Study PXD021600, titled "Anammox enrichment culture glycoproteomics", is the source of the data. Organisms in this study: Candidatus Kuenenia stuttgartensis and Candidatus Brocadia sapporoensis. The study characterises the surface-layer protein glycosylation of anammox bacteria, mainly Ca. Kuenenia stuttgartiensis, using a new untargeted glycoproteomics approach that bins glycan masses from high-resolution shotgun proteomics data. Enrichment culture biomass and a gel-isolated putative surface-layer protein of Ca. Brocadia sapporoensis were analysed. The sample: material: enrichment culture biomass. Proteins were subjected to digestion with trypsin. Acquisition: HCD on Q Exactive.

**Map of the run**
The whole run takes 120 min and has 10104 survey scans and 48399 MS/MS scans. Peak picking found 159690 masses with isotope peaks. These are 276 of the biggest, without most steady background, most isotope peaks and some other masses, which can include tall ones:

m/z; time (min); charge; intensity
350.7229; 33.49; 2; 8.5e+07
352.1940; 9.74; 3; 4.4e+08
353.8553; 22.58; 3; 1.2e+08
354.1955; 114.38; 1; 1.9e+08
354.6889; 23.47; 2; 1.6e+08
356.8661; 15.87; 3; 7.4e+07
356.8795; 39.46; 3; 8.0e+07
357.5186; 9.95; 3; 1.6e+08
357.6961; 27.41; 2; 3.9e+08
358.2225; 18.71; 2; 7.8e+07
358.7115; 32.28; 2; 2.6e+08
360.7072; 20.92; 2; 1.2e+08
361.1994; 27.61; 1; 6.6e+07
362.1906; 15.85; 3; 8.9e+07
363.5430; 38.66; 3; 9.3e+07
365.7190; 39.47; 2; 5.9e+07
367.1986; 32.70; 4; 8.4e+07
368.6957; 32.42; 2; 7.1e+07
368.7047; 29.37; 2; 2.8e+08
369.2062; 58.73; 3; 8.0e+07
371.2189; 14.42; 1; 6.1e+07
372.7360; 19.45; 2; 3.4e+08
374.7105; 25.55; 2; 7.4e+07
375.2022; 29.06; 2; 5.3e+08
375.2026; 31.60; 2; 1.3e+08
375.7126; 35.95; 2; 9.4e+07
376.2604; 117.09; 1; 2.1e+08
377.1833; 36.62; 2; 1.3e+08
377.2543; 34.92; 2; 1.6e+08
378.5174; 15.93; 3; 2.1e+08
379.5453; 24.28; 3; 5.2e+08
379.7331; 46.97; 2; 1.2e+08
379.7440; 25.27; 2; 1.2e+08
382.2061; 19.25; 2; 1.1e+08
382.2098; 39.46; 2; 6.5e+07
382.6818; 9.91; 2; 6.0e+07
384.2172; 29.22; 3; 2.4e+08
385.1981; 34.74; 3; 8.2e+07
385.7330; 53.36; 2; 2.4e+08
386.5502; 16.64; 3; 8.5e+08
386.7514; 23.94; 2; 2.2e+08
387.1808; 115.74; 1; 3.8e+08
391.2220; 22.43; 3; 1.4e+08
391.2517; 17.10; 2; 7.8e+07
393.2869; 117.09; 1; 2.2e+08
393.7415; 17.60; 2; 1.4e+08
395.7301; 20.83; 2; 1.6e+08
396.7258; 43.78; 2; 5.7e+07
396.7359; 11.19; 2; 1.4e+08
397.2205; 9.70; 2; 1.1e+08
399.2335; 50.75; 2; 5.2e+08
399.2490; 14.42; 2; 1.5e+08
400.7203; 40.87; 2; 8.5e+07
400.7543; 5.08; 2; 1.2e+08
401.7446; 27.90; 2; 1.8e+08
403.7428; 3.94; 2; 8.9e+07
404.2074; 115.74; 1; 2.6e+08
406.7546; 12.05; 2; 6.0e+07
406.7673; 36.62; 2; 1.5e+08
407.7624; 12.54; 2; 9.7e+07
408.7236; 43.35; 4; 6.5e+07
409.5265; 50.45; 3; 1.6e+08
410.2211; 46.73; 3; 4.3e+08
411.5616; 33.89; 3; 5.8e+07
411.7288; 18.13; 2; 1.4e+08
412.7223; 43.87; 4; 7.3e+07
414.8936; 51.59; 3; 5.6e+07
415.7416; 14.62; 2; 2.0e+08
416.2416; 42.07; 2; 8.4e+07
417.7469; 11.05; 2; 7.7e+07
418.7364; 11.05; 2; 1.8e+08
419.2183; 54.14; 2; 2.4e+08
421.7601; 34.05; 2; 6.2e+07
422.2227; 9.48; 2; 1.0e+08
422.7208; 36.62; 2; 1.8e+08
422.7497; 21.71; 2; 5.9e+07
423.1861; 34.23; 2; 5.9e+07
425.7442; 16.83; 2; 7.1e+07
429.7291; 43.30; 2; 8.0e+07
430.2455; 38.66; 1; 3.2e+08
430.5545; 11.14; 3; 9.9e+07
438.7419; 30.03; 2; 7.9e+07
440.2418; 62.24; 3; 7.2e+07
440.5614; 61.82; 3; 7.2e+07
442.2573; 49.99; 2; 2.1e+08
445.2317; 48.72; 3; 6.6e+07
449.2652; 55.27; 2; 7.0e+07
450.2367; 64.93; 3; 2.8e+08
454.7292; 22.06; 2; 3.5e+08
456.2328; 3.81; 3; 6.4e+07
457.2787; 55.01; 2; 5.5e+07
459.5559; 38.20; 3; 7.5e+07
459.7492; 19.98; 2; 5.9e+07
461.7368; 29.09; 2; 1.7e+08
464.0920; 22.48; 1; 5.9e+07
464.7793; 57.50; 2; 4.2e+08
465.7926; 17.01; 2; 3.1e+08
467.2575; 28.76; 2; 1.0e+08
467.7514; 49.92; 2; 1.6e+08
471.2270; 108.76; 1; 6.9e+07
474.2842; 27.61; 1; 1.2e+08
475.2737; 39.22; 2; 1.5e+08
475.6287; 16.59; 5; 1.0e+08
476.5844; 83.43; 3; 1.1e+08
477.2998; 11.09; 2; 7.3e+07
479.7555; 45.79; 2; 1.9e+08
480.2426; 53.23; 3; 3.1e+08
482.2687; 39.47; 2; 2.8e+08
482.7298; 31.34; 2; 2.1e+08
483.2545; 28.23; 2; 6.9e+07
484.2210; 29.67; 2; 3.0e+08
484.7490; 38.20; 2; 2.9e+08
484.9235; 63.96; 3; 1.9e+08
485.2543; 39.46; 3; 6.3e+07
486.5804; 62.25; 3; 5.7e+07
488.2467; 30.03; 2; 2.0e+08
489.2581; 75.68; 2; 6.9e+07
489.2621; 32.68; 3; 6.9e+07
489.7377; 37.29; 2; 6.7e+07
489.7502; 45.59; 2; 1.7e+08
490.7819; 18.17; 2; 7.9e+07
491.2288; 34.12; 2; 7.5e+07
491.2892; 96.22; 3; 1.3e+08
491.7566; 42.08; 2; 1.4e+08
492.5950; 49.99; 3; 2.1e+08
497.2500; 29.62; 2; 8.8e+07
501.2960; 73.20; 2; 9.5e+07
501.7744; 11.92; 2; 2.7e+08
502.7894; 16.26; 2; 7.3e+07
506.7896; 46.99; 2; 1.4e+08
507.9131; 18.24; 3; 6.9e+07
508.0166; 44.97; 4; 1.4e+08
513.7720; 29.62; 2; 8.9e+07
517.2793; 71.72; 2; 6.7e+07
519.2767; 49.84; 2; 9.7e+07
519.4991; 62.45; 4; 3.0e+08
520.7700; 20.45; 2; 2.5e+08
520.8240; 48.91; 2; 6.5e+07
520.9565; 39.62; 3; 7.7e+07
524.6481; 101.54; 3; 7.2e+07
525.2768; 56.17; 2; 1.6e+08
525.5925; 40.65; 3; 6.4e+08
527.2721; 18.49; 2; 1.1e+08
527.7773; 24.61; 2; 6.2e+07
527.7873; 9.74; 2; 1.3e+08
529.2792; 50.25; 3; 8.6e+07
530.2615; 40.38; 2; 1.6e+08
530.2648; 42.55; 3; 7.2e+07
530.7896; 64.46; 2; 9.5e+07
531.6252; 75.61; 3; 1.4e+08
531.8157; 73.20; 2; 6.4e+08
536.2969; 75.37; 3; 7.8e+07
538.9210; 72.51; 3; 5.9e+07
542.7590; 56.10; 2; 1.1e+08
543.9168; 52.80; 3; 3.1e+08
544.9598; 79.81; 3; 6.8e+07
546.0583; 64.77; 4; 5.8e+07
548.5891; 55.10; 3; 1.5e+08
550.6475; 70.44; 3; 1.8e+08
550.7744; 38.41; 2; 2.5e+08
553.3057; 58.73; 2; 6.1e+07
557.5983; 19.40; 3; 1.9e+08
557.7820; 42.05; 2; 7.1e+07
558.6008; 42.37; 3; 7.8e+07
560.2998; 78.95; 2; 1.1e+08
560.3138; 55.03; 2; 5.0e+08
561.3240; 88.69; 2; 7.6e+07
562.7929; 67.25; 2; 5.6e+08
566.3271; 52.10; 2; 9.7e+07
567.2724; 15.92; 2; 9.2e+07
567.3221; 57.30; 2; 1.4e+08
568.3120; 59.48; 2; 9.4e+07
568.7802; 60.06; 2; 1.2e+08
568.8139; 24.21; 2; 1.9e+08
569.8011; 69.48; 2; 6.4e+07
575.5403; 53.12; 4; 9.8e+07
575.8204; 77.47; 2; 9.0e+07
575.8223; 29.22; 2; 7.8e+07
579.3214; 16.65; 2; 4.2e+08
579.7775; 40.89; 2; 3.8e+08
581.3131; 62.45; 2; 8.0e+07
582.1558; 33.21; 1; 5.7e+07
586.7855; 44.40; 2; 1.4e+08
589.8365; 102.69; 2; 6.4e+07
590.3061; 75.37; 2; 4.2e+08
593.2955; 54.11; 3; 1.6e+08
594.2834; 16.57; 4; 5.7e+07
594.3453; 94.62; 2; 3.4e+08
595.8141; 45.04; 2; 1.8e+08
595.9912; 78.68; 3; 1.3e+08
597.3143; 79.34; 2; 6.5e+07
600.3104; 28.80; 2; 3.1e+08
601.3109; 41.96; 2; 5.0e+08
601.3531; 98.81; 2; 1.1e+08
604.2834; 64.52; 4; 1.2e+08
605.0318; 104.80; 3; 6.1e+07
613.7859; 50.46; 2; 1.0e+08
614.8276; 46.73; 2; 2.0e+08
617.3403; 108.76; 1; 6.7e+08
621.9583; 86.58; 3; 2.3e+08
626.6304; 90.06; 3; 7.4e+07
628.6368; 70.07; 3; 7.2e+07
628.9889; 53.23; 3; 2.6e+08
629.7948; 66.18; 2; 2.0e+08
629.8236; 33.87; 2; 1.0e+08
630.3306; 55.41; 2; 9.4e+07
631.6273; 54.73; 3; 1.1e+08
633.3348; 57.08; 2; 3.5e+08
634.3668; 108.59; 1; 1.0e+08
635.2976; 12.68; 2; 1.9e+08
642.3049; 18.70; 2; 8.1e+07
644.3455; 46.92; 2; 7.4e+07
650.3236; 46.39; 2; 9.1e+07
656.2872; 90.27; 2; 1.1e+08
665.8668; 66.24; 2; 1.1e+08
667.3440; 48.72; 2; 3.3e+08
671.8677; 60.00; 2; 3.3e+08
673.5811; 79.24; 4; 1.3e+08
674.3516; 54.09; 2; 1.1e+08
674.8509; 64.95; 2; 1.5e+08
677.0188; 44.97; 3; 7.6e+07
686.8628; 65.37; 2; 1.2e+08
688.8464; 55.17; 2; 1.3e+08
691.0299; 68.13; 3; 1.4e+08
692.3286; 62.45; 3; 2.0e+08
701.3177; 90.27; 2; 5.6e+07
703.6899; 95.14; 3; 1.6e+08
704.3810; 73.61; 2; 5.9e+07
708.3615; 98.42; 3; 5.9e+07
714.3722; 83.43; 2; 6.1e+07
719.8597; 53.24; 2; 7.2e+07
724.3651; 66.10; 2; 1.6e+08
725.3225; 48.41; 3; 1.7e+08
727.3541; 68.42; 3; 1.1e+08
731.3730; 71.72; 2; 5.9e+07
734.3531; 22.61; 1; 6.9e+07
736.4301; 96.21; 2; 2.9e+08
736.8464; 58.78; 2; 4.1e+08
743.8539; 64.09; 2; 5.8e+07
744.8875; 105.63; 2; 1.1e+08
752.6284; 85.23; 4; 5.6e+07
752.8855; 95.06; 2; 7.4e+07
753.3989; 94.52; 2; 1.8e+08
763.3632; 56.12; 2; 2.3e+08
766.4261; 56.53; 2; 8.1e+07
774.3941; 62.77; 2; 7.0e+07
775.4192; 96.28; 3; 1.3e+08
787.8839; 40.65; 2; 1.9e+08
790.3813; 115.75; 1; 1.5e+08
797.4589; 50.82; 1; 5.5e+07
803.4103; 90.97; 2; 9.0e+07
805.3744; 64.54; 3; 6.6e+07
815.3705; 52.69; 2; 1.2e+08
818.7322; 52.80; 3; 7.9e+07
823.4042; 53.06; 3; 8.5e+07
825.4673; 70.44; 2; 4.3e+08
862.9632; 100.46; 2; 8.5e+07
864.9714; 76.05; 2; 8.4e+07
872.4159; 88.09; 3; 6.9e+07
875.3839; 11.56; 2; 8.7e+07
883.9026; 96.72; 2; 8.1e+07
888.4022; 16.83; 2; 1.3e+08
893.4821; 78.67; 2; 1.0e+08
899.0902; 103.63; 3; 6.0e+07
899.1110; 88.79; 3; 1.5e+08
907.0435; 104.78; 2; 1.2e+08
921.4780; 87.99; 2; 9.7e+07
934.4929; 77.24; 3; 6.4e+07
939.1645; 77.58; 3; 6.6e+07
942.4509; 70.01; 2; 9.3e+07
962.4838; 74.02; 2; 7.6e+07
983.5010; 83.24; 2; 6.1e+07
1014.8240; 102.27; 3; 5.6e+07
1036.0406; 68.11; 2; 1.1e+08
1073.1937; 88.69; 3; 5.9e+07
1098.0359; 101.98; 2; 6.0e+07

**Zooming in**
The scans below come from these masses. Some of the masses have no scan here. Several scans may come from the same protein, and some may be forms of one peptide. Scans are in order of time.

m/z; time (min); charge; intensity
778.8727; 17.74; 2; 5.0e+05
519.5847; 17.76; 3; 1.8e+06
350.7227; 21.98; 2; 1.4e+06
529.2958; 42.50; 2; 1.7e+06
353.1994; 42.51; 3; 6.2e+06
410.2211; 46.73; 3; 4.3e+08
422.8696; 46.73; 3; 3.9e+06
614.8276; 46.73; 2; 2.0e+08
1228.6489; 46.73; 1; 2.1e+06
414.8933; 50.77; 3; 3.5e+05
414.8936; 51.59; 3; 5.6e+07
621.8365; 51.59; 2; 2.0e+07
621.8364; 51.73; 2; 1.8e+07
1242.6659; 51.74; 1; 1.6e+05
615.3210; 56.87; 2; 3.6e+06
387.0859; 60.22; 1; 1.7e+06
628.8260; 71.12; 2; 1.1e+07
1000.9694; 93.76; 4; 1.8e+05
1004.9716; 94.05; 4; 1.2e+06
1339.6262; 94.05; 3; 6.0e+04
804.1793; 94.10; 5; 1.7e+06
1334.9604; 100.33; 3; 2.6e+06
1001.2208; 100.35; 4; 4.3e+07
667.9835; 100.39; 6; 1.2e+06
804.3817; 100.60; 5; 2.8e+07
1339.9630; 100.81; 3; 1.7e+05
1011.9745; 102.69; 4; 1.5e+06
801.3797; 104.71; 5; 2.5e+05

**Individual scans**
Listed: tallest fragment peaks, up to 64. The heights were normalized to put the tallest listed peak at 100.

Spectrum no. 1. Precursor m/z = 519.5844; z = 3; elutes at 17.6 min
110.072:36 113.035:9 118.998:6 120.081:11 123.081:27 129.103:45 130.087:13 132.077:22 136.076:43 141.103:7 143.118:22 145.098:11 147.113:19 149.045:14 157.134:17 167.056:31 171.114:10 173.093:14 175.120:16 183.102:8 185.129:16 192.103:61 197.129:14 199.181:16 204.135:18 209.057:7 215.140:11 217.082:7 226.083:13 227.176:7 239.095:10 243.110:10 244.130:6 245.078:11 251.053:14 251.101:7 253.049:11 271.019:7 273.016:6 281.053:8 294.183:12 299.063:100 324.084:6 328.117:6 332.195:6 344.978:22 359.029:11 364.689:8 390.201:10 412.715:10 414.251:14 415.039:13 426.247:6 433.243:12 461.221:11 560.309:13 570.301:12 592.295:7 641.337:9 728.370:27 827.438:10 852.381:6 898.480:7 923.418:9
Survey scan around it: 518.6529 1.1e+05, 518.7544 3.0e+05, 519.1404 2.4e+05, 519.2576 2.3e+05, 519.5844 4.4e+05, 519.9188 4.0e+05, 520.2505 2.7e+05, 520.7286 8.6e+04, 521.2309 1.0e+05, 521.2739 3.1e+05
Annotation:
129.103	y1-H2O
110.072	imm H
728.370	y8
147.113	y1
204.135	y2
130.087	y1-NH3
226.083	b2-NH3
433.243	y5
570.301	y6
827.438	y9
243.110	b2
641.337	y7
364.689	y8²⁺
898.480	y10
332.195	y4
244.130	TAA internal
Hits: {"NQDETAAVSAHTGAGK": 0.99}
Protein: Putative outer membrane protein (OMP) (KSMBR1_1628, Q1PZX1, Kuenenia stuttgartiensis)

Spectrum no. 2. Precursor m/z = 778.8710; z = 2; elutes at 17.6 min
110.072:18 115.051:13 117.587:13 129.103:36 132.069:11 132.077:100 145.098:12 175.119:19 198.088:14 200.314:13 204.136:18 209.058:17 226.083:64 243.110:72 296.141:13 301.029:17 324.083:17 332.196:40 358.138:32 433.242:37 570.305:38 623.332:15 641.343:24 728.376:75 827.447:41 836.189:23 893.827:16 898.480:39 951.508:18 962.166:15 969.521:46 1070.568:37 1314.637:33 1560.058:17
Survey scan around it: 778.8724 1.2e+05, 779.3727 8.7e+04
The same neutral mass as scan 1, at another charge and at about the same time. Recurring here: scan 1's y2, y4, y5, y6, y7, y8, y9 and y10.
Annotation:
728.376	y8
243.110	b2
226.083	b2-NH3
969.521	y11
827.447	y9
332.196	y4
898.480	y10
570.305	y6
1070.568	y12
433.242	y5
129.103	y1-H2O
1314.637	y14
358.138	b3
641.343	y7
110.072	imm H
204.136	y2
951.508	y11-H2O
623.332	y7-H2O
Hits: {"NQDETAAVSAHTGAGK": 0.99}
Protein: Putative outer membrane protein (OMP) (KSMBR1_1628, Q1PZX1, Kuenenia stuttgartiensis)

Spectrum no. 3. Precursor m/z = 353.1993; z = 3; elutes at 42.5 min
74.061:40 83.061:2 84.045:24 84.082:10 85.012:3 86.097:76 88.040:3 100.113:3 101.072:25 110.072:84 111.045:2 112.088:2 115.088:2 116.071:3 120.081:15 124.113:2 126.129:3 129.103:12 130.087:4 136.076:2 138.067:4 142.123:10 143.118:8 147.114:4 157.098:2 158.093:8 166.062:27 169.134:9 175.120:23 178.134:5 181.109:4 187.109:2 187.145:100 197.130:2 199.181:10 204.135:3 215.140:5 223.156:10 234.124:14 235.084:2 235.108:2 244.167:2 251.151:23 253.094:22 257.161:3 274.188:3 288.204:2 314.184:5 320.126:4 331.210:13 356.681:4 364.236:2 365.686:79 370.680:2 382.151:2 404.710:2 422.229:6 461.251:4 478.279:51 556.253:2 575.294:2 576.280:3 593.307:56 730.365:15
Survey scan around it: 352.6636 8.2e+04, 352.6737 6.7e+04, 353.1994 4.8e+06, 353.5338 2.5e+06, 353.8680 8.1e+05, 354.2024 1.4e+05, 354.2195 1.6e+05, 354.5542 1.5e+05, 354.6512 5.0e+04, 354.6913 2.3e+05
Annotation:
187.145	a2
110.072	imm H
365.686	y6²⁺
86.097	imm L/I
593.307	y5
478.279	y4
74.061	a1
175.120	y1
251.151	IH internal
253.094	HD internal
730.365	y6
120.081	imm F
331.210	y3
129.103	GV-CO internal
223.156	IH-CO internal
158.093	y1-NH3
422.229	y7²⁺
215.140	b2
314.184	y3-NH3
320.126	DFG internal
356.681	y6-H2O²⁺
461.251	y4-NH3
257.161	y2-NH3
274.188	y2
576.280	y5-NH3
88.040	imm D
112.088	imm R-NH3
157.098	GV internal
364.236	IIH internal
197.130	b2-H2O
575.294	y5-H2O
Hits: {"TIIHDFGVR": 0.99}
Protein: Putative outer membrane protein (OMP) (KSMBR1_1628, Q1PZX1, Kuenenia stuttgartiensis)

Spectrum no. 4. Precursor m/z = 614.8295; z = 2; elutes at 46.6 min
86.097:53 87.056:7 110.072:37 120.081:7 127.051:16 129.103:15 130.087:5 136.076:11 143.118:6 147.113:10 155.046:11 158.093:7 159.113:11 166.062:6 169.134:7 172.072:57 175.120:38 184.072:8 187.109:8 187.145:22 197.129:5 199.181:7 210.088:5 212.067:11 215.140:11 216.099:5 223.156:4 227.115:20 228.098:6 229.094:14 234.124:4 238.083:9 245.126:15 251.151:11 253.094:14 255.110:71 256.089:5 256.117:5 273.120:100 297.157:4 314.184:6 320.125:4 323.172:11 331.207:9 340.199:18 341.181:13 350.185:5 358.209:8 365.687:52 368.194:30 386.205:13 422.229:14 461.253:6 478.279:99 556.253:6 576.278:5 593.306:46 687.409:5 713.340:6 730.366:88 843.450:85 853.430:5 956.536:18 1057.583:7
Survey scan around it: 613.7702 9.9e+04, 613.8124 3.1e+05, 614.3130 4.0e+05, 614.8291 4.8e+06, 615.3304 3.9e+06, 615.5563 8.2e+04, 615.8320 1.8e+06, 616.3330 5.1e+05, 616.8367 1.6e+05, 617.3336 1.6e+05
Compared with scan 3, the neutral mass is about 171.07 Da heavier. Shared peaks include scan 3's y1, y3, y4, y5, y6, y6²⁺ and y7²⁺. Moved by the same mass: that scan's b2 to 386.205 (b4 here).
Annotation:
273.120	b3
478.279	y4
730.366	y6
843.450	y7
255.110	b3-H2O
172.072	b2
86.097	imm L/I
365.687	y6²⁺
593.306	y5
175.120	y1
110.072	imm H
368.194	b4-H2O
187.145	TI-CO internal
956.536	y8
245.126	a3
422.229	y7²⁺
253.094	HD internal
386.205	b4
251.151	IH internal
155.046	b2-NH3
215.140	TI internal
331.207	y3
358.209	a4
158.093	y1-NH3
120.081	imm F
1057.583	y9
87.056	imm N
314.184	y3-NH3
461.253	y4-NH3
713.340	y6-NH3
216.099	NT internal
197.129	TI-H2O internal
576.278	y5-NH3
320.125	DFG internal
223.156	IH-CO internal
297.157	y5²⁺
Hits: {"GNTIIHDFGVR": 0.99}
Protein: Putative outer membrane protein (OMP) (KSMBR1_1628, Q1PZX1, Kuenenia stuttgartiensis)

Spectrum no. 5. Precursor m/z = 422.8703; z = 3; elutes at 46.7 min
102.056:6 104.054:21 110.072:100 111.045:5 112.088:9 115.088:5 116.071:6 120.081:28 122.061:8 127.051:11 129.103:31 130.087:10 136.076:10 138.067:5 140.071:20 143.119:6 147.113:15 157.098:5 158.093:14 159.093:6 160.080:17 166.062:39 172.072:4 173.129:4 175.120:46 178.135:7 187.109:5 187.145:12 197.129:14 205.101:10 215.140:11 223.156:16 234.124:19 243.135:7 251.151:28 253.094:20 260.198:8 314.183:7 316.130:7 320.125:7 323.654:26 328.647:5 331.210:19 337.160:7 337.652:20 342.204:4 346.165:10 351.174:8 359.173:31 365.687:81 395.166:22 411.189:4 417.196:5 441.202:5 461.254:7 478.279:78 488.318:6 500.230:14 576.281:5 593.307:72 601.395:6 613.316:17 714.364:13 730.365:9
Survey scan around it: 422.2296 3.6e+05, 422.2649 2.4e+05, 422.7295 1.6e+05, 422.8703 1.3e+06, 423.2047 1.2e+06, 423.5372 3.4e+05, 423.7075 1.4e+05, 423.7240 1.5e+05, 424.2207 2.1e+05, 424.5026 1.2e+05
Annotation: no assignments
Hits: unknown

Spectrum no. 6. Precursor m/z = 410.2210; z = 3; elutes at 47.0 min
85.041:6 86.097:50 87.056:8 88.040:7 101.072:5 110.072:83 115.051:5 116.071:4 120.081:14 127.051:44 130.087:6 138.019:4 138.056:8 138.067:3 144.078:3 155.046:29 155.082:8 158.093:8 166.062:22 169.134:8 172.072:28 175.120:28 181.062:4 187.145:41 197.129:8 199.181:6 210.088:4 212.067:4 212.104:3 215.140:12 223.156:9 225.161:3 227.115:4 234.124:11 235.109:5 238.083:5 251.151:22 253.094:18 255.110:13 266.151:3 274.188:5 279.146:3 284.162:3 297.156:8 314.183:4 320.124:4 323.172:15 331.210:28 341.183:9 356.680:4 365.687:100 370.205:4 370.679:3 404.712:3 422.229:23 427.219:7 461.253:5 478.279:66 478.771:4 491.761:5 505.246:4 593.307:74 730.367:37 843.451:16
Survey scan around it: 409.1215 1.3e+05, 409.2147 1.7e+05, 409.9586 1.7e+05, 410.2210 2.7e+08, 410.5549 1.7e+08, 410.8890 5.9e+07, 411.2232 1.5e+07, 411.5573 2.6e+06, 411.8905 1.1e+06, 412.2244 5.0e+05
The same neutral mass as scan 4, at another charge and at about the same time. Recurring here: scan 4's y3, y4, y5, y5²⁺, y6, y6²⁺, y7 and y7²⁺.
Annotation:
365.687	y6²⁺
110.072	imm H
593.307	y5
478.279	y4
86.097	imm L/I
187.145	TI-CO internal
730.367	y6
155.046	b2-NH3
172.072	b2
331.210	y3
175.120	y1
422.229	y7²⁺
251.151	IH internal
253.094	HD internal
843.451	y7
120.081	imm F
255.110	b3-H2O
215.140	TI internal
223.156	IH-CO internal
197.129	TI-H2O internal
297.156	y5²⁺
87.056	imm N
158.093	y1-NH3
88.040	imm D
274.188	y2
461.253	y4-NH3
314.183	y3-NH3
478.771	y8²⁺
356.680	y6-H2O²⁺
320.124	DFG internal
144.078	a2
Hits: {"GNTIIHDFGVR": 0.99}
Protein: Putative outer membrane protein (OMP) (KSMBR1_1628, Q1PZX1, Kuenenia stuttgartiensis)

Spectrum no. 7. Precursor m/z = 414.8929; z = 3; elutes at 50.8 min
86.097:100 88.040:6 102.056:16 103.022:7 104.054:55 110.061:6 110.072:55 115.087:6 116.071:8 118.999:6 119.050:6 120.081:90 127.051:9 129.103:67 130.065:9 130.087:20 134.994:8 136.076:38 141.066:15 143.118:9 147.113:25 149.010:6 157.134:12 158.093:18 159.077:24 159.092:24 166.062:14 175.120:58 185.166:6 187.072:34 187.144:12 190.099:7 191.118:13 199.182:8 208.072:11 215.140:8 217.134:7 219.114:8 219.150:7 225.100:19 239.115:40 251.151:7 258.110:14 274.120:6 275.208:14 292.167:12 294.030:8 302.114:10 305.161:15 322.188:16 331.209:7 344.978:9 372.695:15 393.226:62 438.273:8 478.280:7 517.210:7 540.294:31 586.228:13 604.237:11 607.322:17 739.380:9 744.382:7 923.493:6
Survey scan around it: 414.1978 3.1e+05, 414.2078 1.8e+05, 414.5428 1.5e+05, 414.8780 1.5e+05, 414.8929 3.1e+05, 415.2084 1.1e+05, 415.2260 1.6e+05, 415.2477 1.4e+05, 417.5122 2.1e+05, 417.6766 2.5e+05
Annotation: no assignments
Hits: not identified

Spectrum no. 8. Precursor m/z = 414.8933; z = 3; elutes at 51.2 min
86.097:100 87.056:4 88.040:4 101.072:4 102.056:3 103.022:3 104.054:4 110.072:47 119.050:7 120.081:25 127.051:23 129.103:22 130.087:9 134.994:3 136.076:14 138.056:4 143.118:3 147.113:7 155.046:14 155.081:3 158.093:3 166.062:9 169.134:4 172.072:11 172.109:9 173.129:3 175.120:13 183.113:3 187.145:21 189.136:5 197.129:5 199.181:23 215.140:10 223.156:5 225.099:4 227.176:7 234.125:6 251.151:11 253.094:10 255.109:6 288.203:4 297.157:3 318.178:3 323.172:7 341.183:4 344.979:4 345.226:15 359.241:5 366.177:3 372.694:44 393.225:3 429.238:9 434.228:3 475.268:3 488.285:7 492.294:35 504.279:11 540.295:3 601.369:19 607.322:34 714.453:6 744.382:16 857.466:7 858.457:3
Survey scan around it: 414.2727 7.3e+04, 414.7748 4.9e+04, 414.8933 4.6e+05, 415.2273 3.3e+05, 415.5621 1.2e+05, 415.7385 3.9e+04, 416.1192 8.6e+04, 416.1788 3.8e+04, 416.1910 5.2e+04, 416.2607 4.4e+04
Against scan 4, the neutral mass is about 14.01 Da heavier. The peaks in common include scan 4's b2. Shifted by that mass: that scan's y1 to 189.136, y3 to 345.226, y4 to 492.294, y5 to 607.322, y6 to 744.382.
Annotation:
86.097	imm L/I
110.072	imm H
372.694	y6²⁺
492.294	y4
607.322	y5
120.081	imm F
199.181	II-CO internal
187.145	TI-CO internal
744.382	y6
345.226	y3
155.046	b2-NH3
172.072	b2
251.151	IH internal
253.094	HD internal
215.140	TI internal
429.238	y7²⁺
172.109	y1-NH3
857.466	y7
227.176	II internal
255.109	b3-H2O
197.129	TI-H2O internal
223.156	IH-CO internal
189.136	y1
88.040	imm D
225.099	HD-CO internal
87.056	imm N
288.203	y2
475.268	y4-NH3
366.177	IHD internal
Hits: {"GNTIIHDFGVR[Methyl]": 0.85, "something else": 0.15}
Protein: Putative outer membrane protein (OMP) (KSMBR1_1628, Q1PZX1, Kuenenia stuttgartiensis)

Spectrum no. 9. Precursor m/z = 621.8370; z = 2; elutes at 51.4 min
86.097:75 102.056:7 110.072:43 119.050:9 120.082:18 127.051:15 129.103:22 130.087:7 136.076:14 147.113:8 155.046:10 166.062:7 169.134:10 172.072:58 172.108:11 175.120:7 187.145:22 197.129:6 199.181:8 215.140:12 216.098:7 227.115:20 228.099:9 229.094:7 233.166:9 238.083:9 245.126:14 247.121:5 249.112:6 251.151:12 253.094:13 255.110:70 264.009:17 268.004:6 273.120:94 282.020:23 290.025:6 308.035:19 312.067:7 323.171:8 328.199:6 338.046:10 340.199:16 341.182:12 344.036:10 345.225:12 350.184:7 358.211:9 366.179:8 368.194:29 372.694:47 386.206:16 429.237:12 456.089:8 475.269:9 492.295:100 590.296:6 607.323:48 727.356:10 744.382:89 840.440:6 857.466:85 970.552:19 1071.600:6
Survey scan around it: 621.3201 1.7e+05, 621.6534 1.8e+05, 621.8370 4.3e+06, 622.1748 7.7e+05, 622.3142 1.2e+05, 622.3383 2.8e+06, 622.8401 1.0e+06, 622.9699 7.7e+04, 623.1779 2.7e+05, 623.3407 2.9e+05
The same neutral mass as scan 8, at another charge and at about the same time. Shared peaks include scan 8's b2, y3, y4, y5, y6, y6²⁺, y7 and y7²⁺.
Annotation:
492.295	y4
273.120	b3
744.382	y6
857.466	y7
86.097	imm L/I
255.110	b3-H2O
172.072	b2
607.323	y5
372.694	y6²⁺
110.072	imm H
368.194	b4-H2O
187.145	TI-CO internal
970.552	y8
120.082	imm F
386.206	b4
245.126	a3
253.094	HD internal
429.237	y7²⁺
251.151	IH internal
345.225	y3
215.140	TI internal
172.108	y1-NH3
155.046	b2-NH3
727.356	y6-NH3
475.269	y4-NH3
358.211	a4
366.179	IHD internal
216.098	NT internal
1071.600	y9
590.296	y5-NH3
197.129	TI-H2O internal
840.440	y7-NH3
328.199	y3-NH3
Hits: {"GNTIIHDFGVR[Methyl]": 0.80, "something else": 0.20}
Protein: Putative outer membrane protein (OMP) (KSMBR1_1628, Q1PZX1, Kuenenia stuttgartiensis), if the peptide is right

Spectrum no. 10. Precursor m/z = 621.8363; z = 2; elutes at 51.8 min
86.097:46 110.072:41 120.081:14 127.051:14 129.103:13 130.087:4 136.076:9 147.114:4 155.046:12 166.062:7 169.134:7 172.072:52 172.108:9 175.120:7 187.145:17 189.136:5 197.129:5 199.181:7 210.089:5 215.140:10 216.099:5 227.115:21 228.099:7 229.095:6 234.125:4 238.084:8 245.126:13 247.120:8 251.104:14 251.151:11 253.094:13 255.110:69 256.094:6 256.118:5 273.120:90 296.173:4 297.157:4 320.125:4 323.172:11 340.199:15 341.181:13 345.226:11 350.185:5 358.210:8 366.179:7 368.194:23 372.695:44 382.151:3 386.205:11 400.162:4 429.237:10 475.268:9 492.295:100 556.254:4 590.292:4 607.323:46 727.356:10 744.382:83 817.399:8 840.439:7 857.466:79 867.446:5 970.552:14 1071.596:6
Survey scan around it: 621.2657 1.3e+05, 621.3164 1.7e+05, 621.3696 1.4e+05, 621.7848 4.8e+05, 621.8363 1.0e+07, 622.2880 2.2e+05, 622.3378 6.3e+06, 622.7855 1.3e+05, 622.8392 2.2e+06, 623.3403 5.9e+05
The same neutral mass as scan 8, in a different charge state. The peaks in common include that scan's y1, y3, y4, y5, y6, y6²⁺, y7 and y7²⁺.
Annotation:
492.295	y4
273.120	b3
744.382	y6
857.466	y7
255.110	b3-H2O
172.072	b2
607.323	y5
86.097	imm L/I
372.695	y6²⁺
110.072	imm H
368.194	b4-H2O
187.145	TI-CO internal
970.552	y8
120.081	imm F
253.094	HD internal
245.126	a3
155.046	b2-NH3
345.226	y3
386.205	b4
251.151	IH internal
429.237	y7²⁺
727.356	y6-NH3
215.140	TI internal
172.108	y1-NH3
475.268	y4-NH3
358.210	a4
366.179	IHD internal
840.439	y7-NH3
256.094	b3-NH3
1071.596	y9
197.129	TI-H2O internal
189.136	y1
216.099	NT internal
320.125	DFG internal
400.162	HDF internal
590.292	y5-NH3
Hits: {"GNTIIHDFGVR[Methyl]": 0.90}
Protein: Putative outer membrane protein (OMP) (KSMBR1_1628, Q1PZX1, Kuenenia stuttgartiensis)

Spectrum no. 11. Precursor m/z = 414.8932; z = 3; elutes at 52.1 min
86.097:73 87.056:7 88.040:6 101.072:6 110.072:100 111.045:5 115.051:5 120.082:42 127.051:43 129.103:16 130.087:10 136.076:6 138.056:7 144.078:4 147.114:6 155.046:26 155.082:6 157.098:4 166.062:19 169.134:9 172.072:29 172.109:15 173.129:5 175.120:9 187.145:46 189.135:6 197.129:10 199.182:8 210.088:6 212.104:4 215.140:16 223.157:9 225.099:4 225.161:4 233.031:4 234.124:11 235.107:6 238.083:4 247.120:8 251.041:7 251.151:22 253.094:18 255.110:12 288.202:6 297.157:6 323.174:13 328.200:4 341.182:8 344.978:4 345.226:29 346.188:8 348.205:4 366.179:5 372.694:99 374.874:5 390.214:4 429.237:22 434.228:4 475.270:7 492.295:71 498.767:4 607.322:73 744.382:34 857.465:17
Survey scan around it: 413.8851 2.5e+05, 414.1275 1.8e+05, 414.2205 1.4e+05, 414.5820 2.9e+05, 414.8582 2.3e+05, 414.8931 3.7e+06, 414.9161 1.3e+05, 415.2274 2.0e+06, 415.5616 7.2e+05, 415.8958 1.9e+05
Same neutral mass as scan 10, at another charge and at about the same time. Recurring here: that scan's y1, y3, y4, y5, y6, y6²⁺, y7 and y7²⁺.
Annotation:
110.072	imm H
372.694	y6²⁺
86.097	imm L/I
607.322	y5
492.295	y4
187.145	TI-CO internal
120.082	imm F
744.382	y6
172.072	b2
345.226	y3
155.046	b2-NH3
429.237	y7²⁺
251.151	IH internal
253.094	HD internal
857.465	y7
129.103	GV-CO internal
215.140	TI internal
172.109	y1-NH3
255.110	b3-H2O
197.129	TI-H2O internal
223.157	IH-CO internal
87.056	imm N
475.270	y4-NH3
88.040	imm D
189.135	y1
288.202	y2
366.179	IHD internal
225.099	HD-CO internal
328.200	y3-NH3
157.098	GV internal
144.078	a2
Hits: {"GNTIIHDFGVR[Methyl]": 0.90}
Protein: Putative outer membrane protein (OMP) (KSMBR1_1628, Q1PZX1, Kuenenia stuttgartiensis)

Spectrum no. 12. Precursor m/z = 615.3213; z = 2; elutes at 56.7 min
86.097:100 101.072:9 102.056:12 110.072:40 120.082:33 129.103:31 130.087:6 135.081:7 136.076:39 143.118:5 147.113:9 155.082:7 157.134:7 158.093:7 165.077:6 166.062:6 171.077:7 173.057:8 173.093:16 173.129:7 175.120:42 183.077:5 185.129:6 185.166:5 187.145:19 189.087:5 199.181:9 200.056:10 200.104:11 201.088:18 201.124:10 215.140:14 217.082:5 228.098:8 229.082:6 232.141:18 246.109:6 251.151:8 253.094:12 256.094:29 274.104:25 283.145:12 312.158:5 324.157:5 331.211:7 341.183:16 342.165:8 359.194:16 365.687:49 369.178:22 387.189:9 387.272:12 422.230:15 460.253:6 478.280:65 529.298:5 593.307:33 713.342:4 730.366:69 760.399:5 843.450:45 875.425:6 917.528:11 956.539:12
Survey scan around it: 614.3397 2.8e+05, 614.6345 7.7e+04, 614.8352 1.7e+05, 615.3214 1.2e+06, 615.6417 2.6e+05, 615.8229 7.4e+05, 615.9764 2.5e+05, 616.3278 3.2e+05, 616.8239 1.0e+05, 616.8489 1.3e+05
Compared with scan 4, the neutral mass is about 0.98 Da heavier. Shared peaks include scan 4's y3, y4, y5, y6, y6²⁺, y7, y7²⁺ and y8. Moved by the same mass: that scan's b2 to 173.057, b3 to 274.104, b4 to 387.189.
Annotation:
86.097	imm L/I
730.366	y6
478.280	y4
365.687	y6²⁺
843.450	y7
175.120	y1
110.072	imm H
593.307	y5
120.082	imm F
256.094	b3-H2O
274.104	b3
369.178	b4-H2O
187.145	TI-CO internal
359.194	a4
422.230	y7²⁺
215.140	TI internal
956.539	y8
253.094	HD internal
387.189	b4
173.057	b2
251.151	IH internal
331.211	y3
158.093	y1-NH3
246.109	a3
529.298	y9²⁺
217.082	N[Deamidated]T internal
189.087	N[Deamidated]T-CO internal
713.342	y6-NH3
Hits: {"GN[Deamidated]TIIHDFGVR": 0.98}
Protein: Putative outer membrane protein (OMP) (KSMBR1_1628, Q1PZX1, Kuenenia stuttgartiensis)

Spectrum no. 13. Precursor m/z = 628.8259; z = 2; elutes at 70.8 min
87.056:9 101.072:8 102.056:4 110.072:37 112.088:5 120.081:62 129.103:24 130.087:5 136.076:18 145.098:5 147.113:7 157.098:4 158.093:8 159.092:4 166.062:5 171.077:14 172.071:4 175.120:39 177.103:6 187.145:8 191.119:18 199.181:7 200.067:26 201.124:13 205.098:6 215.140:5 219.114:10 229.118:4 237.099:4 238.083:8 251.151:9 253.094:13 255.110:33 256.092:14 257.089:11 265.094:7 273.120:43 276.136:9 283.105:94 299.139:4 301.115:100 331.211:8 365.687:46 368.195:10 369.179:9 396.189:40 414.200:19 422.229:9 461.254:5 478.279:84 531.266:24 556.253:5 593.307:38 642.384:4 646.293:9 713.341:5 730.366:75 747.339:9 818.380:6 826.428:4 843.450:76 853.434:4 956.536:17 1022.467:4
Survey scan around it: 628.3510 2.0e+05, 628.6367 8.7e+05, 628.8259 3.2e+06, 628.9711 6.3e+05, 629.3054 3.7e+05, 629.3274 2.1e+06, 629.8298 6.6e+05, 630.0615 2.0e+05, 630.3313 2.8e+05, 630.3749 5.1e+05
Compared with scan 4, the neutral mass is about 27.99 Da heavier. Shared peaks include scan 4's y3, y4, y5, y6, y6²⁺, y7, y7²⁺ and y8. Moved by the same mass: scan 4's b2 to 200.067, b3 to 301.115, b4 to 414.200.
Annotation:
301.115	b3
283.105	b3-H2O
478.279	y4
843.450	y7
730.366	y6
120.081	imm F
365.687	y6²⁺
273.120	a3
396.189	b4-H2O
175.120	y1
593.307	y5
110.072	imm H
200.067	b2
129.103	GV-CO internal
414.200	b4
956.536	y8
253.094	HD internal
422.229	y7²⁺
87.056	imm N
251.151	IH internal
187.145	TI-CO internal
331.211	y3
158.093	y1-NH3
205.098	FG internal
177.103	FG-CO internal
112.088	imm R-NH3
215.140	TI internal
713.341	y6-NH3
461.254	y4-NH3
172.071	a2
157.098	GV internal
826.428	y7-NH3
Hits: {"[Formyl]-GNTIIHDFGVR": 0.90}
Protein: Putative outer membrane protein (OMP) (KSMBR1_1628, Q1PZX1, Kuenenia stuttgartiensis)

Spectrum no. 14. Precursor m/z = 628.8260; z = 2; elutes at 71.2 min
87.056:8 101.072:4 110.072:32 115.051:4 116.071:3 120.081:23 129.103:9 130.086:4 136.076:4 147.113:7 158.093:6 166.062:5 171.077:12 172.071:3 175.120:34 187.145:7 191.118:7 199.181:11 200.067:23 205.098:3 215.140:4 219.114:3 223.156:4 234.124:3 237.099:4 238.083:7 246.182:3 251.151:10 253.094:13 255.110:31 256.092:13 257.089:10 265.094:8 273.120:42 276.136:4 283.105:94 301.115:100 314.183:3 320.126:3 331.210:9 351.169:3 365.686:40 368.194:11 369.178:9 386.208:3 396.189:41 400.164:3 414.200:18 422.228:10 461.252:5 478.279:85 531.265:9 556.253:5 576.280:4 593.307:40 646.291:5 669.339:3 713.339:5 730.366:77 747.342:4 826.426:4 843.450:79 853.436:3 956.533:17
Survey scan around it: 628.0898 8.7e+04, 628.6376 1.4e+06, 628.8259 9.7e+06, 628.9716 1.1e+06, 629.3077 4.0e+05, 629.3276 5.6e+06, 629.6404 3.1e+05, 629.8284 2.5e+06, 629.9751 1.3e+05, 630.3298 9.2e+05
The same precursor as scan 13 and at about the same time. Shared peaks include scan 13's y3, y4, y5, y6, y6²⁺, y7, y7²⁺ and y8.
Annotation:
301.115	b3
283.105	b3-H2O
478.279	y4
843.450	y7
730.366	y6
273.120	a3
396.189	b4-H2O
593.307	y5
365.686	y6²⁺
175.120	y1
110.072	imm H
120.081	imm F
200.067	b2
414.200	b4
956.533	y8
253.094	HD internal
422.228	y7²⁺
251.151	IH internal
331.210	y3
87.056	imm N
187.145	TI-CO internal
158.093	y1-NH3
713.339	y6-NH3
461.252	y4-NH3
215.140	TI internal
223.156	IH-CO internal
826.426	y7-NH3
576.280	y5-NH3
172.071	a2
320.126	DFG internal
314.183	y3-NH3
205.098	FG internal
400.164	HDF internal
Hits: {"[Formyl]-GNTIIHDFGVR": 0.90}
Protein: Putative outer membrane protein (OMP) (KSMBR1_1628, Q1PZX1, Kuenenia stuttgartiensis)

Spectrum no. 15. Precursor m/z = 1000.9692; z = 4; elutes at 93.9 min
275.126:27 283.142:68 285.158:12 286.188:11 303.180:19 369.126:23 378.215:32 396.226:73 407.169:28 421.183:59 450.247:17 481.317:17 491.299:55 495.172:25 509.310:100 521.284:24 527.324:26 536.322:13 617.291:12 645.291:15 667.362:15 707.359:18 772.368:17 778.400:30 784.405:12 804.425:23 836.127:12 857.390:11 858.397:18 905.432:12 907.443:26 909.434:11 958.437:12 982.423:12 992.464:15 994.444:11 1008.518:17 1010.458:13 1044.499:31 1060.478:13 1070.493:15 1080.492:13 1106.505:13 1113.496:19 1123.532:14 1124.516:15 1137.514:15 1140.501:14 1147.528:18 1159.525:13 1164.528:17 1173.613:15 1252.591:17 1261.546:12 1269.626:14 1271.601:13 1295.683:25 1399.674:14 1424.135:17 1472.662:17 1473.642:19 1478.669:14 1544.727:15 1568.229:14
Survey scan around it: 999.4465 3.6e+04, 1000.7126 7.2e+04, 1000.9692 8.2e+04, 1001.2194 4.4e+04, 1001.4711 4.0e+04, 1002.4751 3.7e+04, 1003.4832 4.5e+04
Annotation:
509.310	b5-H2O
396.226	b4-H2O
1044.499	y9
778.400	y7
527.324	b5
907.443	y8
521.284	y5
1113.496	y21²⁺
303.180	y3
1473.642	y27²⁺
858.397	y16²⁺
707.359	y6
1424.135	y26²⁺
1252.591	b12-NH3
450.247	y4
772.368	y14²⁺
992.464	y19-H2O²⁺
1269.626	b12
1159.525	y10
Hits: {"IDGKLPNMDAVDYTLESHGQTGDVGDLDHEAWAFAGR": 0.90}
Protein: Putative outer membrane protein (OMP) (KSMBR1_1628, Q1PZX1, Kuenenia stuttgartiensis)

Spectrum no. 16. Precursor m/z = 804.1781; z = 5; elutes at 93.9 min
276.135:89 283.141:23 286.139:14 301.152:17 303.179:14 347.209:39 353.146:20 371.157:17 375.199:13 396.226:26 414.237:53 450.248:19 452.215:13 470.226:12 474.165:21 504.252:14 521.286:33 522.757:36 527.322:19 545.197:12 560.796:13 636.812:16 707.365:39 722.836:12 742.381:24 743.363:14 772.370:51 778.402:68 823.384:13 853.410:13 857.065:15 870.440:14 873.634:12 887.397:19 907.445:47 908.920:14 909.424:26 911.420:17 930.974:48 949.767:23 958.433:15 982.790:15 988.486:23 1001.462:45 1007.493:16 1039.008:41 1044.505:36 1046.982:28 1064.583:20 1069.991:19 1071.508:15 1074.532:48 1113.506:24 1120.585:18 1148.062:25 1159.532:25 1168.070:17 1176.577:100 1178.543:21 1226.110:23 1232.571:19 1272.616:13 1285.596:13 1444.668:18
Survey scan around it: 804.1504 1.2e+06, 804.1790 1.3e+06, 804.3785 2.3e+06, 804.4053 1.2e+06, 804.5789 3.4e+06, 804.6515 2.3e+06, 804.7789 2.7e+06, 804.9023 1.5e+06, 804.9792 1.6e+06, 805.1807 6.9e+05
Against scan 15, this peptide measures about 16.01 Da heavier. Recurring here: that scan's y5, y6, y7, y8, y9, y10, y14²⁺ and y21²⁺.
Annotation:
778.402	y7
414.237	b4
772.370	y14²⁺
907.445	y8
1001.462	y19²⁺
707.365	y6
1044.505	y9
522.757	y9²⁺
521.286	y5
909.424	y17²⁺ M+1
396.226	b4-H2O
1159.532	y10
1113.506	y21²⁺
949.767	y26³⁺
474.165	PNM[Oxidation]D internal
450.248	y4
1069.991	y20²⁺
527.322	b5
1444.668	y13
911.420	y25³⁺
301.152	DGK internal
636.812	y11²⁺
982.790	y27³⁺
857.065	y24³⁺
303.179	y3
286.139	b3
908.920	y17²⁺
823.384	y23³⁺
1272.616	y11
722.836	y13²⁺
Hits: {"IDGKLPNM[Oxidation]DAVDYTLESHGQTGDVGDLDHEAWAFAGR": 0.99}
Protein: Putative outer membrane protein (OMP) (KSMBR1_1628, Q1PZX1, Kuenenia stuttgartiensis)
Probable second peptide in the scan: AFGVEGTTVGFATDGANNRIDIHQGYFDLK, 4+, precursor 804.15. Ions: b3 276.135, y6 742.381, y7 870.440, y8 1007.493, y9 1120.585

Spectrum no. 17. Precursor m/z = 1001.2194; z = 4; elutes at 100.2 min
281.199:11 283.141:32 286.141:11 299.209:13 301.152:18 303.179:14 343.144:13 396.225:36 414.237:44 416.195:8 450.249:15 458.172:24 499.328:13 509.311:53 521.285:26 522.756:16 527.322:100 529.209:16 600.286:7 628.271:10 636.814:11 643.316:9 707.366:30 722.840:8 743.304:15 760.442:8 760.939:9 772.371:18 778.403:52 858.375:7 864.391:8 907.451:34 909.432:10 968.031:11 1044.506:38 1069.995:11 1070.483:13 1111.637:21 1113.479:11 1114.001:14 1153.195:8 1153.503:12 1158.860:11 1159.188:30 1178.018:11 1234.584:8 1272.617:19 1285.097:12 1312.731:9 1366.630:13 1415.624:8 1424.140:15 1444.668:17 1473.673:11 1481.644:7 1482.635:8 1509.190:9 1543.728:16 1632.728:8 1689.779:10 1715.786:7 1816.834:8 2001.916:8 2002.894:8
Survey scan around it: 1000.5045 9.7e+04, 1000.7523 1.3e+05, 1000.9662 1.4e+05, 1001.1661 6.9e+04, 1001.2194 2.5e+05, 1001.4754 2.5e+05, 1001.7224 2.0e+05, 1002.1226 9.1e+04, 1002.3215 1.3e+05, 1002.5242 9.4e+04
Annotation:
527.322	b5
509.311	b5-H2O
778.403	y7
414.237	b4
1044.506	y9
396.225	b4-H2O
907.451	y8
1159.188	y32³⁺ M+1
707.366	y6
521.285	y5
458.172	PNMD internal
1272.617	y11
772.371	y14²⁺
301.152	DGK internal
1444.668	y13
1543.728	y14
529.209	PNMDA internal
522.756	y9²⁺
450.249	y4
1424.140	y26²⁺
303.179	y3
499.328	a5
1366.630	y25²⁺
299.209	GKL internal
343.144	PNM internal
1285.097	y24²⁺
1158.860	y32³⁺
1069.995	y20²⁺
1473.673	y27²⁺
286.141	b3
636.814	y11²⁺
1178.018	y22²⁺
1509.190	y28²⁺
1816.834	y17
1234.584	y23²⁺
2001.916	y19
722.840	y13²⁺
1715.786	y16
Hits: {"IDGKLPNMDAVDYTLESHGQTGDVGDLDHEAWAFAGR as its M+1 isotope": 0.80, "IDGKLPN[Deamidated]MDAVDYTLESHGQTGDVGDLDHEAWAFAGR": 0.20}
Protein: Putative outer membrane protein (OMP) (KSMBR1_1628, Q1PZX1, Kuenenia stuttgartiensis)

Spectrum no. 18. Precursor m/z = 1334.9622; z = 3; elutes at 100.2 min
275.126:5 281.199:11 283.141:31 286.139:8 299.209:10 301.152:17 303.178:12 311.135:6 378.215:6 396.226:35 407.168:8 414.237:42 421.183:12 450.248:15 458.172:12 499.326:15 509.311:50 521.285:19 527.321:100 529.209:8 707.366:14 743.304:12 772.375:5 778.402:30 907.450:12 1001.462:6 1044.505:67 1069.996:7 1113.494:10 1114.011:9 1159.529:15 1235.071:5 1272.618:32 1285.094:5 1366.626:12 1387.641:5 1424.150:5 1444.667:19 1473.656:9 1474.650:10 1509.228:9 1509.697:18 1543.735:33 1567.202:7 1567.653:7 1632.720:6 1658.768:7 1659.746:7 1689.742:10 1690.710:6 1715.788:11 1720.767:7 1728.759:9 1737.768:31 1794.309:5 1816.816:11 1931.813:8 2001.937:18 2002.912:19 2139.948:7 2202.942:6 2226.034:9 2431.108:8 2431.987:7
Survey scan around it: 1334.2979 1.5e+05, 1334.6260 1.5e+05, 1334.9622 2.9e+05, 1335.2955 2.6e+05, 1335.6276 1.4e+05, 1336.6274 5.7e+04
Annotation:
527.321	b5
1044.505	y9
509.311	b5-H2O
414.237	b4
396.226	b4-H2O
1543.735	y14
1272.618	y11
1737.768	y32²⁺
778.402	y7
1444.667	y13
521.285	y5
2001.937	y19
301.152	DGK internal
499.326	a5
1159.529	y10
450.248	y4
707.366	y6
907.450	y8
458.172	PNMD internal
303.178	y3
1366.626	y25²⁺
1816.816	y17
1715.788	y16
299.209	GKL internal
1113.494	y21²⁺
1473.656	y27²⁺
2226.034	y21
1728.759	y32-H2O²⁺
529.209	PNMDA internal
286.139	b3
1069.996	y20²⁺
1658.768	y15
1001.462	y19²⁺
1285.094	y24²⁺
1794.309	y33²⁺
1424.150	y26²⁺
772.375	y14²⁺
1387.641	y12
Hits: {"IDGKLPNMDAVDYTLESHGQTGDVGDLDHEAWAFAGR as its M+2 isotope": 0.99}
Protein: Putative outer membrane protein (OMP) (KSMBR1_1628, Q1PZX1, Kuenenia stuttgartiensis)

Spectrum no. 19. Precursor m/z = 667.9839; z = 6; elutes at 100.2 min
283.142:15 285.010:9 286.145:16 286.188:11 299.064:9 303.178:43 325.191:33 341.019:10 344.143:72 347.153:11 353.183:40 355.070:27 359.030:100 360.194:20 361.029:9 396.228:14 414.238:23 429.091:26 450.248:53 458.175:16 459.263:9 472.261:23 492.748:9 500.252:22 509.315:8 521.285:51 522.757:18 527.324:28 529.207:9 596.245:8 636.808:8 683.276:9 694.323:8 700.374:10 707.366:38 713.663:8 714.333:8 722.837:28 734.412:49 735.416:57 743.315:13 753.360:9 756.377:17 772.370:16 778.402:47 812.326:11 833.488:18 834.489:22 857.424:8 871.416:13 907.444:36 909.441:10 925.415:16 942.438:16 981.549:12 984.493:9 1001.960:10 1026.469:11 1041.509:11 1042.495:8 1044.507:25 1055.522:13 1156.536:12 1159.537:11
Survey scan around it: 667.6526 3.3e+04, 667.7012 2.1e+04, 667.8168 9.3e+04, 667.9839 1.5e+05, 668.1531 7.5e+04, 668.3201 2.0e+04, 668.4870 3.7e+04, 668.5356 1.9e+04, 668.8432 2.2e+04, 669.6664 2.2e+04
Annotation:
450.248	y4
521.285	y5
778.402	y7
303.178	y3
707.366	y6
907.444	y8
325.191	LPN internal
527.324	b5
722.837	y13²⁺
1044.507	y9
414.238	b4
522.757	y9²⁺
458.175	PNMD internal
772.370	y14²⁺
286.145	b3
396.228	b4-H2O
1055.522	b10
1159.537	y10
984.493	b9
529.207	PNMDA internal
492.748	b9²⁺
509.315	b5-H2O
713.663	y20³⁺
636.808	y11²⁺
714.333	y13-NH3²⁺
694.323	y12²⁺
Hits: {"IDGKLPNMDAVDYTLESHGQTGDVGDLDHEAWAFAGR as its M+2 isotope": 0.95}
Protein: Putative outer membrane protein (OMP) (KSMBR1_1628, Q1PZX1, Kuenenia stuttgartiensis)

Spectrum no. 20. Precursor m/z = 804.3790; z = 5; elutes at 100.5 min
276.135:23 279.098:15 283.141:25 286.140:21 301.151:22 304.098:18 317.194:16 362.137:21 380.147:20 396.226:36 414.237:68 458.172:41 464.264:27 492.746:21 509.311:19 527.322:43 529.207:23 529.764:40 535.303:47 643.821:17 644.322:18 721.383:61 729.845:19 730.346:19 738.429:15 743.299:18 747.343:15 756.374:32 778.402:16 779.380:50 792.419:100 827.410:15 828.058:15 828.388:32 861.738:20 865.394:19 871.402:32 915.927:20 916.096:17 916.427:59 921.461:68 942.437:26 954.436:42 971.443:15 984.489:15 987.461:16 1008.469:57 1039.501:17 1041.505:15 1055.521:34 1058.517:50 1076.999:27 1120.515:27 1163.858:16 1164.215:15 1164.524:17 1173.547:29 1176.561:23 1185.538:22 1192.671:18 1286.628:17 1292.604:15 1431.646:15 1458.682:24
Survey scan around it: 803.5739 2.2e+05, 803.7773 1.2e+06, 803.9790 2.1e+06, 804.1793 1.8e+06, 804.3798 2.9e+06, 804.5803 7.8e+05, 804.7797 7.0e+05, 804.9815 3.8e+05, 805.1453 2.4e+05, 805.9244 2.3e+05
Annotation:
414.237	b4
721.383	b7-NH3
1008.469	b18²⁺
527.322	b5
458.172	PNMD internal
396.226	b4-H2O
1055.521	b10
276.135	FAG internal
529.207	PNMDA internal
301.151	DGK internal
492.746	b9²⁺
286.140	b3
362.137	DYT-H2O internal
380.147	DYT internal
509.311	b5-H2O
778.402	y7
984.489	b9
Hits: {"IDGKLPNMDAVDYTLESH[Oxidation]GQTGDVGDLDHEAWAFAGR as its M+1 isotope": 0.30, "IDGKLPNMDAVDYTLESHGQTGDVGDLDH[Oxidation]EAWAFAGR as its M+1 isotope": 0.15, "something else": 0.55}
Protein: Putative outer membrane protein (OMP) (KSMBR1_1628, Q1PZX1, Kuenenia stuttgartiensis), if the peptide is right

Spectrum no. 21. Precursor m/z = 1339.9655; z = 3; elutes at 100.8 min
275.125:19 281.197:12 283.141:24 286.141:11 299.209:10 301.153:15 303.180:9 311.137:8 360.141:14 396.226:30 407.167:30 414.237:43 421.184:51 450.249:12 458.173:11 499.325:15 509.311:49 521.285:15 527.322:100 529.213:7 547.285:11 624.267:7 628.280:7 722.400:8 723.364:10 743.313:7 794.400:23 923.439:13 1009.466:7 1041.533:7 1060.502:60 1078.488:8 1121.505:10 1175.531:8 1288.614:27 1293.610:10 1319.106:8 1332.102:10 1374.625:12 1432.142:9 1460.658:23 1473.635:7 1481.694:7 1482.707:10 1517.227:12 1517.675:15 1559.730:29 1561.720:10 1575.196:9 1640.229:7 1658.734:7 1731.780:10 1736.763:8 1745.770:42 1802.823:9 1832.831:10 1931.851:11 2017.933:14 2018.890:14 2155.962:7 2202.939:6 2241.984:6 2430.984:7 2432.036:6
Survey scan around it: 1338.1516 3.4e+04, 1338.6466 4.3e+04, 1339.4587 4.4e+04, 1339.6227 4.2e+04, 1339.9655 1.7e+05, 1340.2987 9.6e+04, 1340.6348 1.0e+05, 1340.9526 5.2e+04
Annotation:
527.322	b5
1060.502	y9
509.311	b5-H2O
414.237	b4
1745.770	y32²⁺
396.226	b4-H2O
1559.730	y14
1288.614	y11
794.400	y7
1460.658	y13
301.153	DGK internal
521.285	y5
499.325	a5
923.439	y8
450.249	y4
1374.625	y25²⁺
458.173	PNMD internal
286.141	b3
1832.831	y17
1731.780	y16
723.364	y6
1121.505	y21²⁺
299.209	GKL internal
303.180	y3
1432.142	y26²⁺
1736.763	y32-H2O²⁺
1175.531	y10
529.213	PNMDA internal
1640.229	y30²⁺
1009.466	y19²⁺
628.280	PNMDAV internal
2241.984	y21
Hits: {"IDGKLPNMDAVDYTLESHGQTGDVGDLDHEAW[Oxidation]AFAGR as its M+1 isotope": 0.99}
Protein: Putative outer membrane protein (OMP) (KSMBR1_1628, Q1PZX1, Kuenenia stuttgartiensis)

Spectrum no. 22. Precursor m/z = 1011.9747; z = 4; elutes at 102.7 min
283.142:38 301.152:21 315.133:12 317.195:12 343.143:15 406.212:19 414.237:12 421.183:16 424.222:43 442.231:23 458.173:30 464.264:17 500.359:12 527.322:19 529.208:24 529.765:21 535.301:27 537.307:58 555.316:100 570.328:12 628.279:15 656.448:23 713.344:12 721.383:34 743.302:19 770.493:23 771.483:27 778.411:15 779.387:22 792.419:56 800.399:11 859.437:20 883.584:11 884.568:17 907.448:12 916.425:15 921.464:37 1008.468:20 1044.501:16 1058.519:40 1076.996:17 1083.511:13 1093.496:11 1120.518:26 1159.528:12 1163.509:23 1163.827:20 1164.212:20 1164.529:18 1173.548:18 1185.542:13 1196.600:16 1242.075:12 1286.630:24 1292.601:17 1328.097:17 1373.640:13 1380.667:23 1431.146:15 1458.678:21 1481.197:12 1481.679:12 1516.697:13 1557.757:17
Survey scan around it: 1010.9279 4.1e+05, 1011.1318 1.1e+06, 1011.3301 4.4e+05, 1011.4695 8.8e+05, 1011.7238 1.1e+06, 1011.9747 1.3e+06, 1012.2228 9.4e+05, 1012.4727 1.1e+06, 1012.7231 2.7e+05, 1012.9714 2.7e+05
Annotation:
792.419	y7
1058.519	y9
921.464	y8
721.383	y6
535.301	y5
1120.518	y21²⁺
1286.630	y11
779.387	y14²⁺
301.152	DGK internal
1458.678	y13
529.765	y9²⁺
1008.468	y19²⁺
527.322	b5
1173.548	y10
464.264	y4
1076.996	y20²⁺
1557.757	y14
1431.146	y26²⁺
1373.640	y25²⁺
414.237	b4
317.195	y3
Hits: {"IDGKLPNM[Oxidation]D[Methyl]AVDYTLESHGQTGDVGDLDHEAWAFAGR[Methyl]": 0.25, "IDGKLPNM[Oxidation]DAVD[Methyl]YTLESHGQTGDVGDLDHEAWAFAGR[Methyl]": 0.05, "IDGKLPNM[Oxidation]DAVDYTLE[Methyl]SHGQTGDVGDLDHEAWAFAGR[Methyl]": 0.05, "something else": 0.65}
Protein: Putative outer membrane protein (OMP) (KSMBR1_1628, Q1PZX1, Kuenenia stuttgartiensis), if the peptide is right

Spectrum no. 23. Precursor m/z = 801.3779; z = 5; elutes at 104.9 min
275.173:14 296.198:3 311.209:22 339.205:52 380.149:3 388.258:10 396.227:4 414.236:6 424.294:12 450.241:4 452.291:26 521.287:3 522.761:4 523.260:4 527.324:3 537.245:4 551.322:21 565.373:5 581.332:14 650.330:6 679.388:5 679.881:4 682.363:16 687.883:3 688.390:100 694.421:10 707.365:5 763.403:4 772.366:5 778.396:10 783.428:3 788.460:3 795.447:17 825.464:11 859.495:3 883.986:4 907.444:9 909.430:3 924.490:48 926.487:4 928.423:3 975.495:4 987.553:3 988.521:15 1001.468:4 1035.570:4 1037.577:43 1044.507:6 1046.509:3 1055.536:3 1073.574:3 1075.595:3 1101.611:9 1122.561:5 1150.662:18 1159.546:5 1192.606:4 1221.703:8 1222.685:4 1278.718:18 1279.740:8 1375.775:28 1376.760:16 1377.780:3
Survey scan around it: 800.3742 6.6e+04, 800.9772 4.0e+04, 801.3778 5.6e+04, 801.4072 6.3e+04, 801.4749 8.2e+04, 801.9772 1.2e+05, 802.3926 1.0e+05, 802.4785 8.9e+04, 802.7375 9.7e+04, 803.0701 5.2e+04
Annotation:
778.396	y7
907.444	y8
414.236	b4
1044.507	y9
772.366	y14²⁺
1159.546	y10
707.365	y6
396.227	b4-H2O
450.241	y4
1001.468	y19²⁺
523.260	y9²⁺ M+1
522.761	y9²⁺
521.287	y5
1055.536	b10
527.324	b5
Hits: {"IDGKLPNMDAVDYTLESHGQTGDVGDLDHEAWAFAGR as its M+2 isotope": 0.85, "something else": 0.15}
Protein: Putative outer membrane protein (OMP) (KSMBR1_1628, Q1PZX1, Kuenenia stuttgartiensis)

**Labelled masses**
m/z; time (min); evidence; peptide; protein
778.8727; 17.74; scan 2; NQDETAAVSAHTGAGK; Putative outer membrane protein (OMP) (Q1PZX1)
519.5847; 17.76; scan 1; NQDETAAVSAHTGAGK; Putative outer membrane protein (OMP) (Q1PZX1)
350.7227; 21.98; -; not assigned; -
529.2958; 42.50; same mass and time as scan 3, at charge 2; TIIHDFGVR; Putative outer membrane protein (OMP) (Q1PZX1)
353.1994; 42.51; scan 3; TIIHDFGVR; Putative outer membrane protein (OMP) (Q1PZX1)
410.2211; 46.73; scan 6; GNTIIHDFGVR; Putative outer membrane protein (OMP) (Q1PZX1)
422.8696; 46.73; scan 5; not assigned; -
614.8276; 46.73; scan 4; GNTIIHDFGVR; Putative outer membrane protein (OMP) (Q1PZX1)
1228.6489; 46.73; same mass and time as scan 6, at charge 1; GNTIIHDFGVR; Putative outer membrane protein (OMP) (Q1PZX1)
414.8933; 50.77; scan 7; not assigned; -
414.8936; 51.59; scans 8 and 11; GNTIIHDFGVR[Methyl]; Putative outer membrane protein (OMP) (Q1PZX1)
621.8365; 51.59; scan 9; GNTIIHDFGVR[Methyl] (uncertain); Putative outer membrane protein (OMP) (Q1PZX1), if the peptide is right
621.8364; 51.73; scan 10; GNTIIHDFGVR[Methyl]; Putative outer membrane protein (OMP) (Q1PZX1)
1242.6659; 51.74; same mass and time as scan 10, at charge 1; GNTIIHDFGVR[Methyl]; Putative outer membrane protein (OMP) (Q1PZX1)
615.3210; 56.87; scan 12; GN[Deamidated]TIIHDFGVR; Putative outer membrane protein (OMP) (Q1PZX1)
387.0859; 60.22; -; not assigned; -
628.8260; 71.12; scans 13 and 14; [Formyl]-GNTIIHDFGVR; Putative outer membrane protein (OMP) (Q1PZX1)
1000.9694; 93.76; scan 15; IDGKLPNMDAVDYTLESHGQTGDVGDLDHEAWAFAGR; Putative outer membrane protein (OMP) (Q1PZX1)
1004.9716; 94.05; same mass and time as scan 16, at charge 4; IDGKLPNM[Oxidation]DAVDYTLESHGQTGDVGDLDHEAWAFAGR; Putative outer membrane protein (OMP) (Q1PZX1)
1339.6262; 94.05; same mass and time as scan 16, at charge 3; IDGKLPNM[Oxidation]DAVDYTLESHGQTGDVGDLDHEAWAFAGR; Putative outer membrane protein (OMP) (Q1PZX1)
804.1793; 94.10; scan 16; IDGKLPNM[Oxidation]DAVDYTLESHGQTGDVGDLDHEAWAFAGR; Putative outer membrane protein (OMP) (Q1PZX1)
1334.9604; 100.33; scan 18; IDGKLPNMDAVDYTLESHGQTGDVGDLDHEAWAFAGR as its M+2 isotope; Putative outer membrane protein (OMP) (Q1PZX1)
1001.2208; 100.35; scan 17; IDGKLPNMDAVDYTLESHGQTGDVGDLDHEAWAFAGR as its M+1 isotope (uncertain); Putative outer membrane protein (OMP) (Q1PZX1)
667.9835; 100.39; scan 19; IDGKLPNMDAVDYTLESHGQTGDVGDLDHEAWAFAGR as its M+2 isotope; Putative outer membrane protein (OMP) (Q1PZX1)
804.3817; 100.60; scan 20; IDGKLPNMDAVDYTLESH[Oxidation]GQTGDVGDLDHEAWAFAGR as its M+1 isotope (only a guess); Putative outer membrane protein (OMP) (Q1PZX1), if the peptide is right
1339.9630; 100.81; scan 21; IDGKLPNMDAVDYTLESHGQTGDVGDLDHEAW[Oxidation]AFAGR as its M+1 isotope; Putative outer membrane protein (OMP) (Q1PZX1)
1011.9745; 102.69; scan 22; IDGKLPNM[Oxidation]D[Methyl]AVDYTLESHGQTGDVGDLDHEAWAFAGR[Methyl] (only a guess); Putative outer membrane protein (OMP) (Q1PZX1), if the peptide is right
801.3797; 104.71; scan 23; IDGKLPNMDAVDYTLESHGQTGDVGDLDHEAWAFAGR as its M+2 isotope; Putative outer membrane protein (OMP) (Q1PZX1)

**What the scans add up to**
- Scans 1, 2, 3, 4, 6, 8, 10, 11, 12, 13, 14, 15, 16, 17, 18, 19, 21 and 23: 4 peptides of Putative outer membrane protein (OMP) (KSMBR1_1628, Q1PZX1, Kuenenia stuttgartiensis). These scans cover residues 328-391 of its 556 residues. Scans 9, 20 and 22 may belong here too.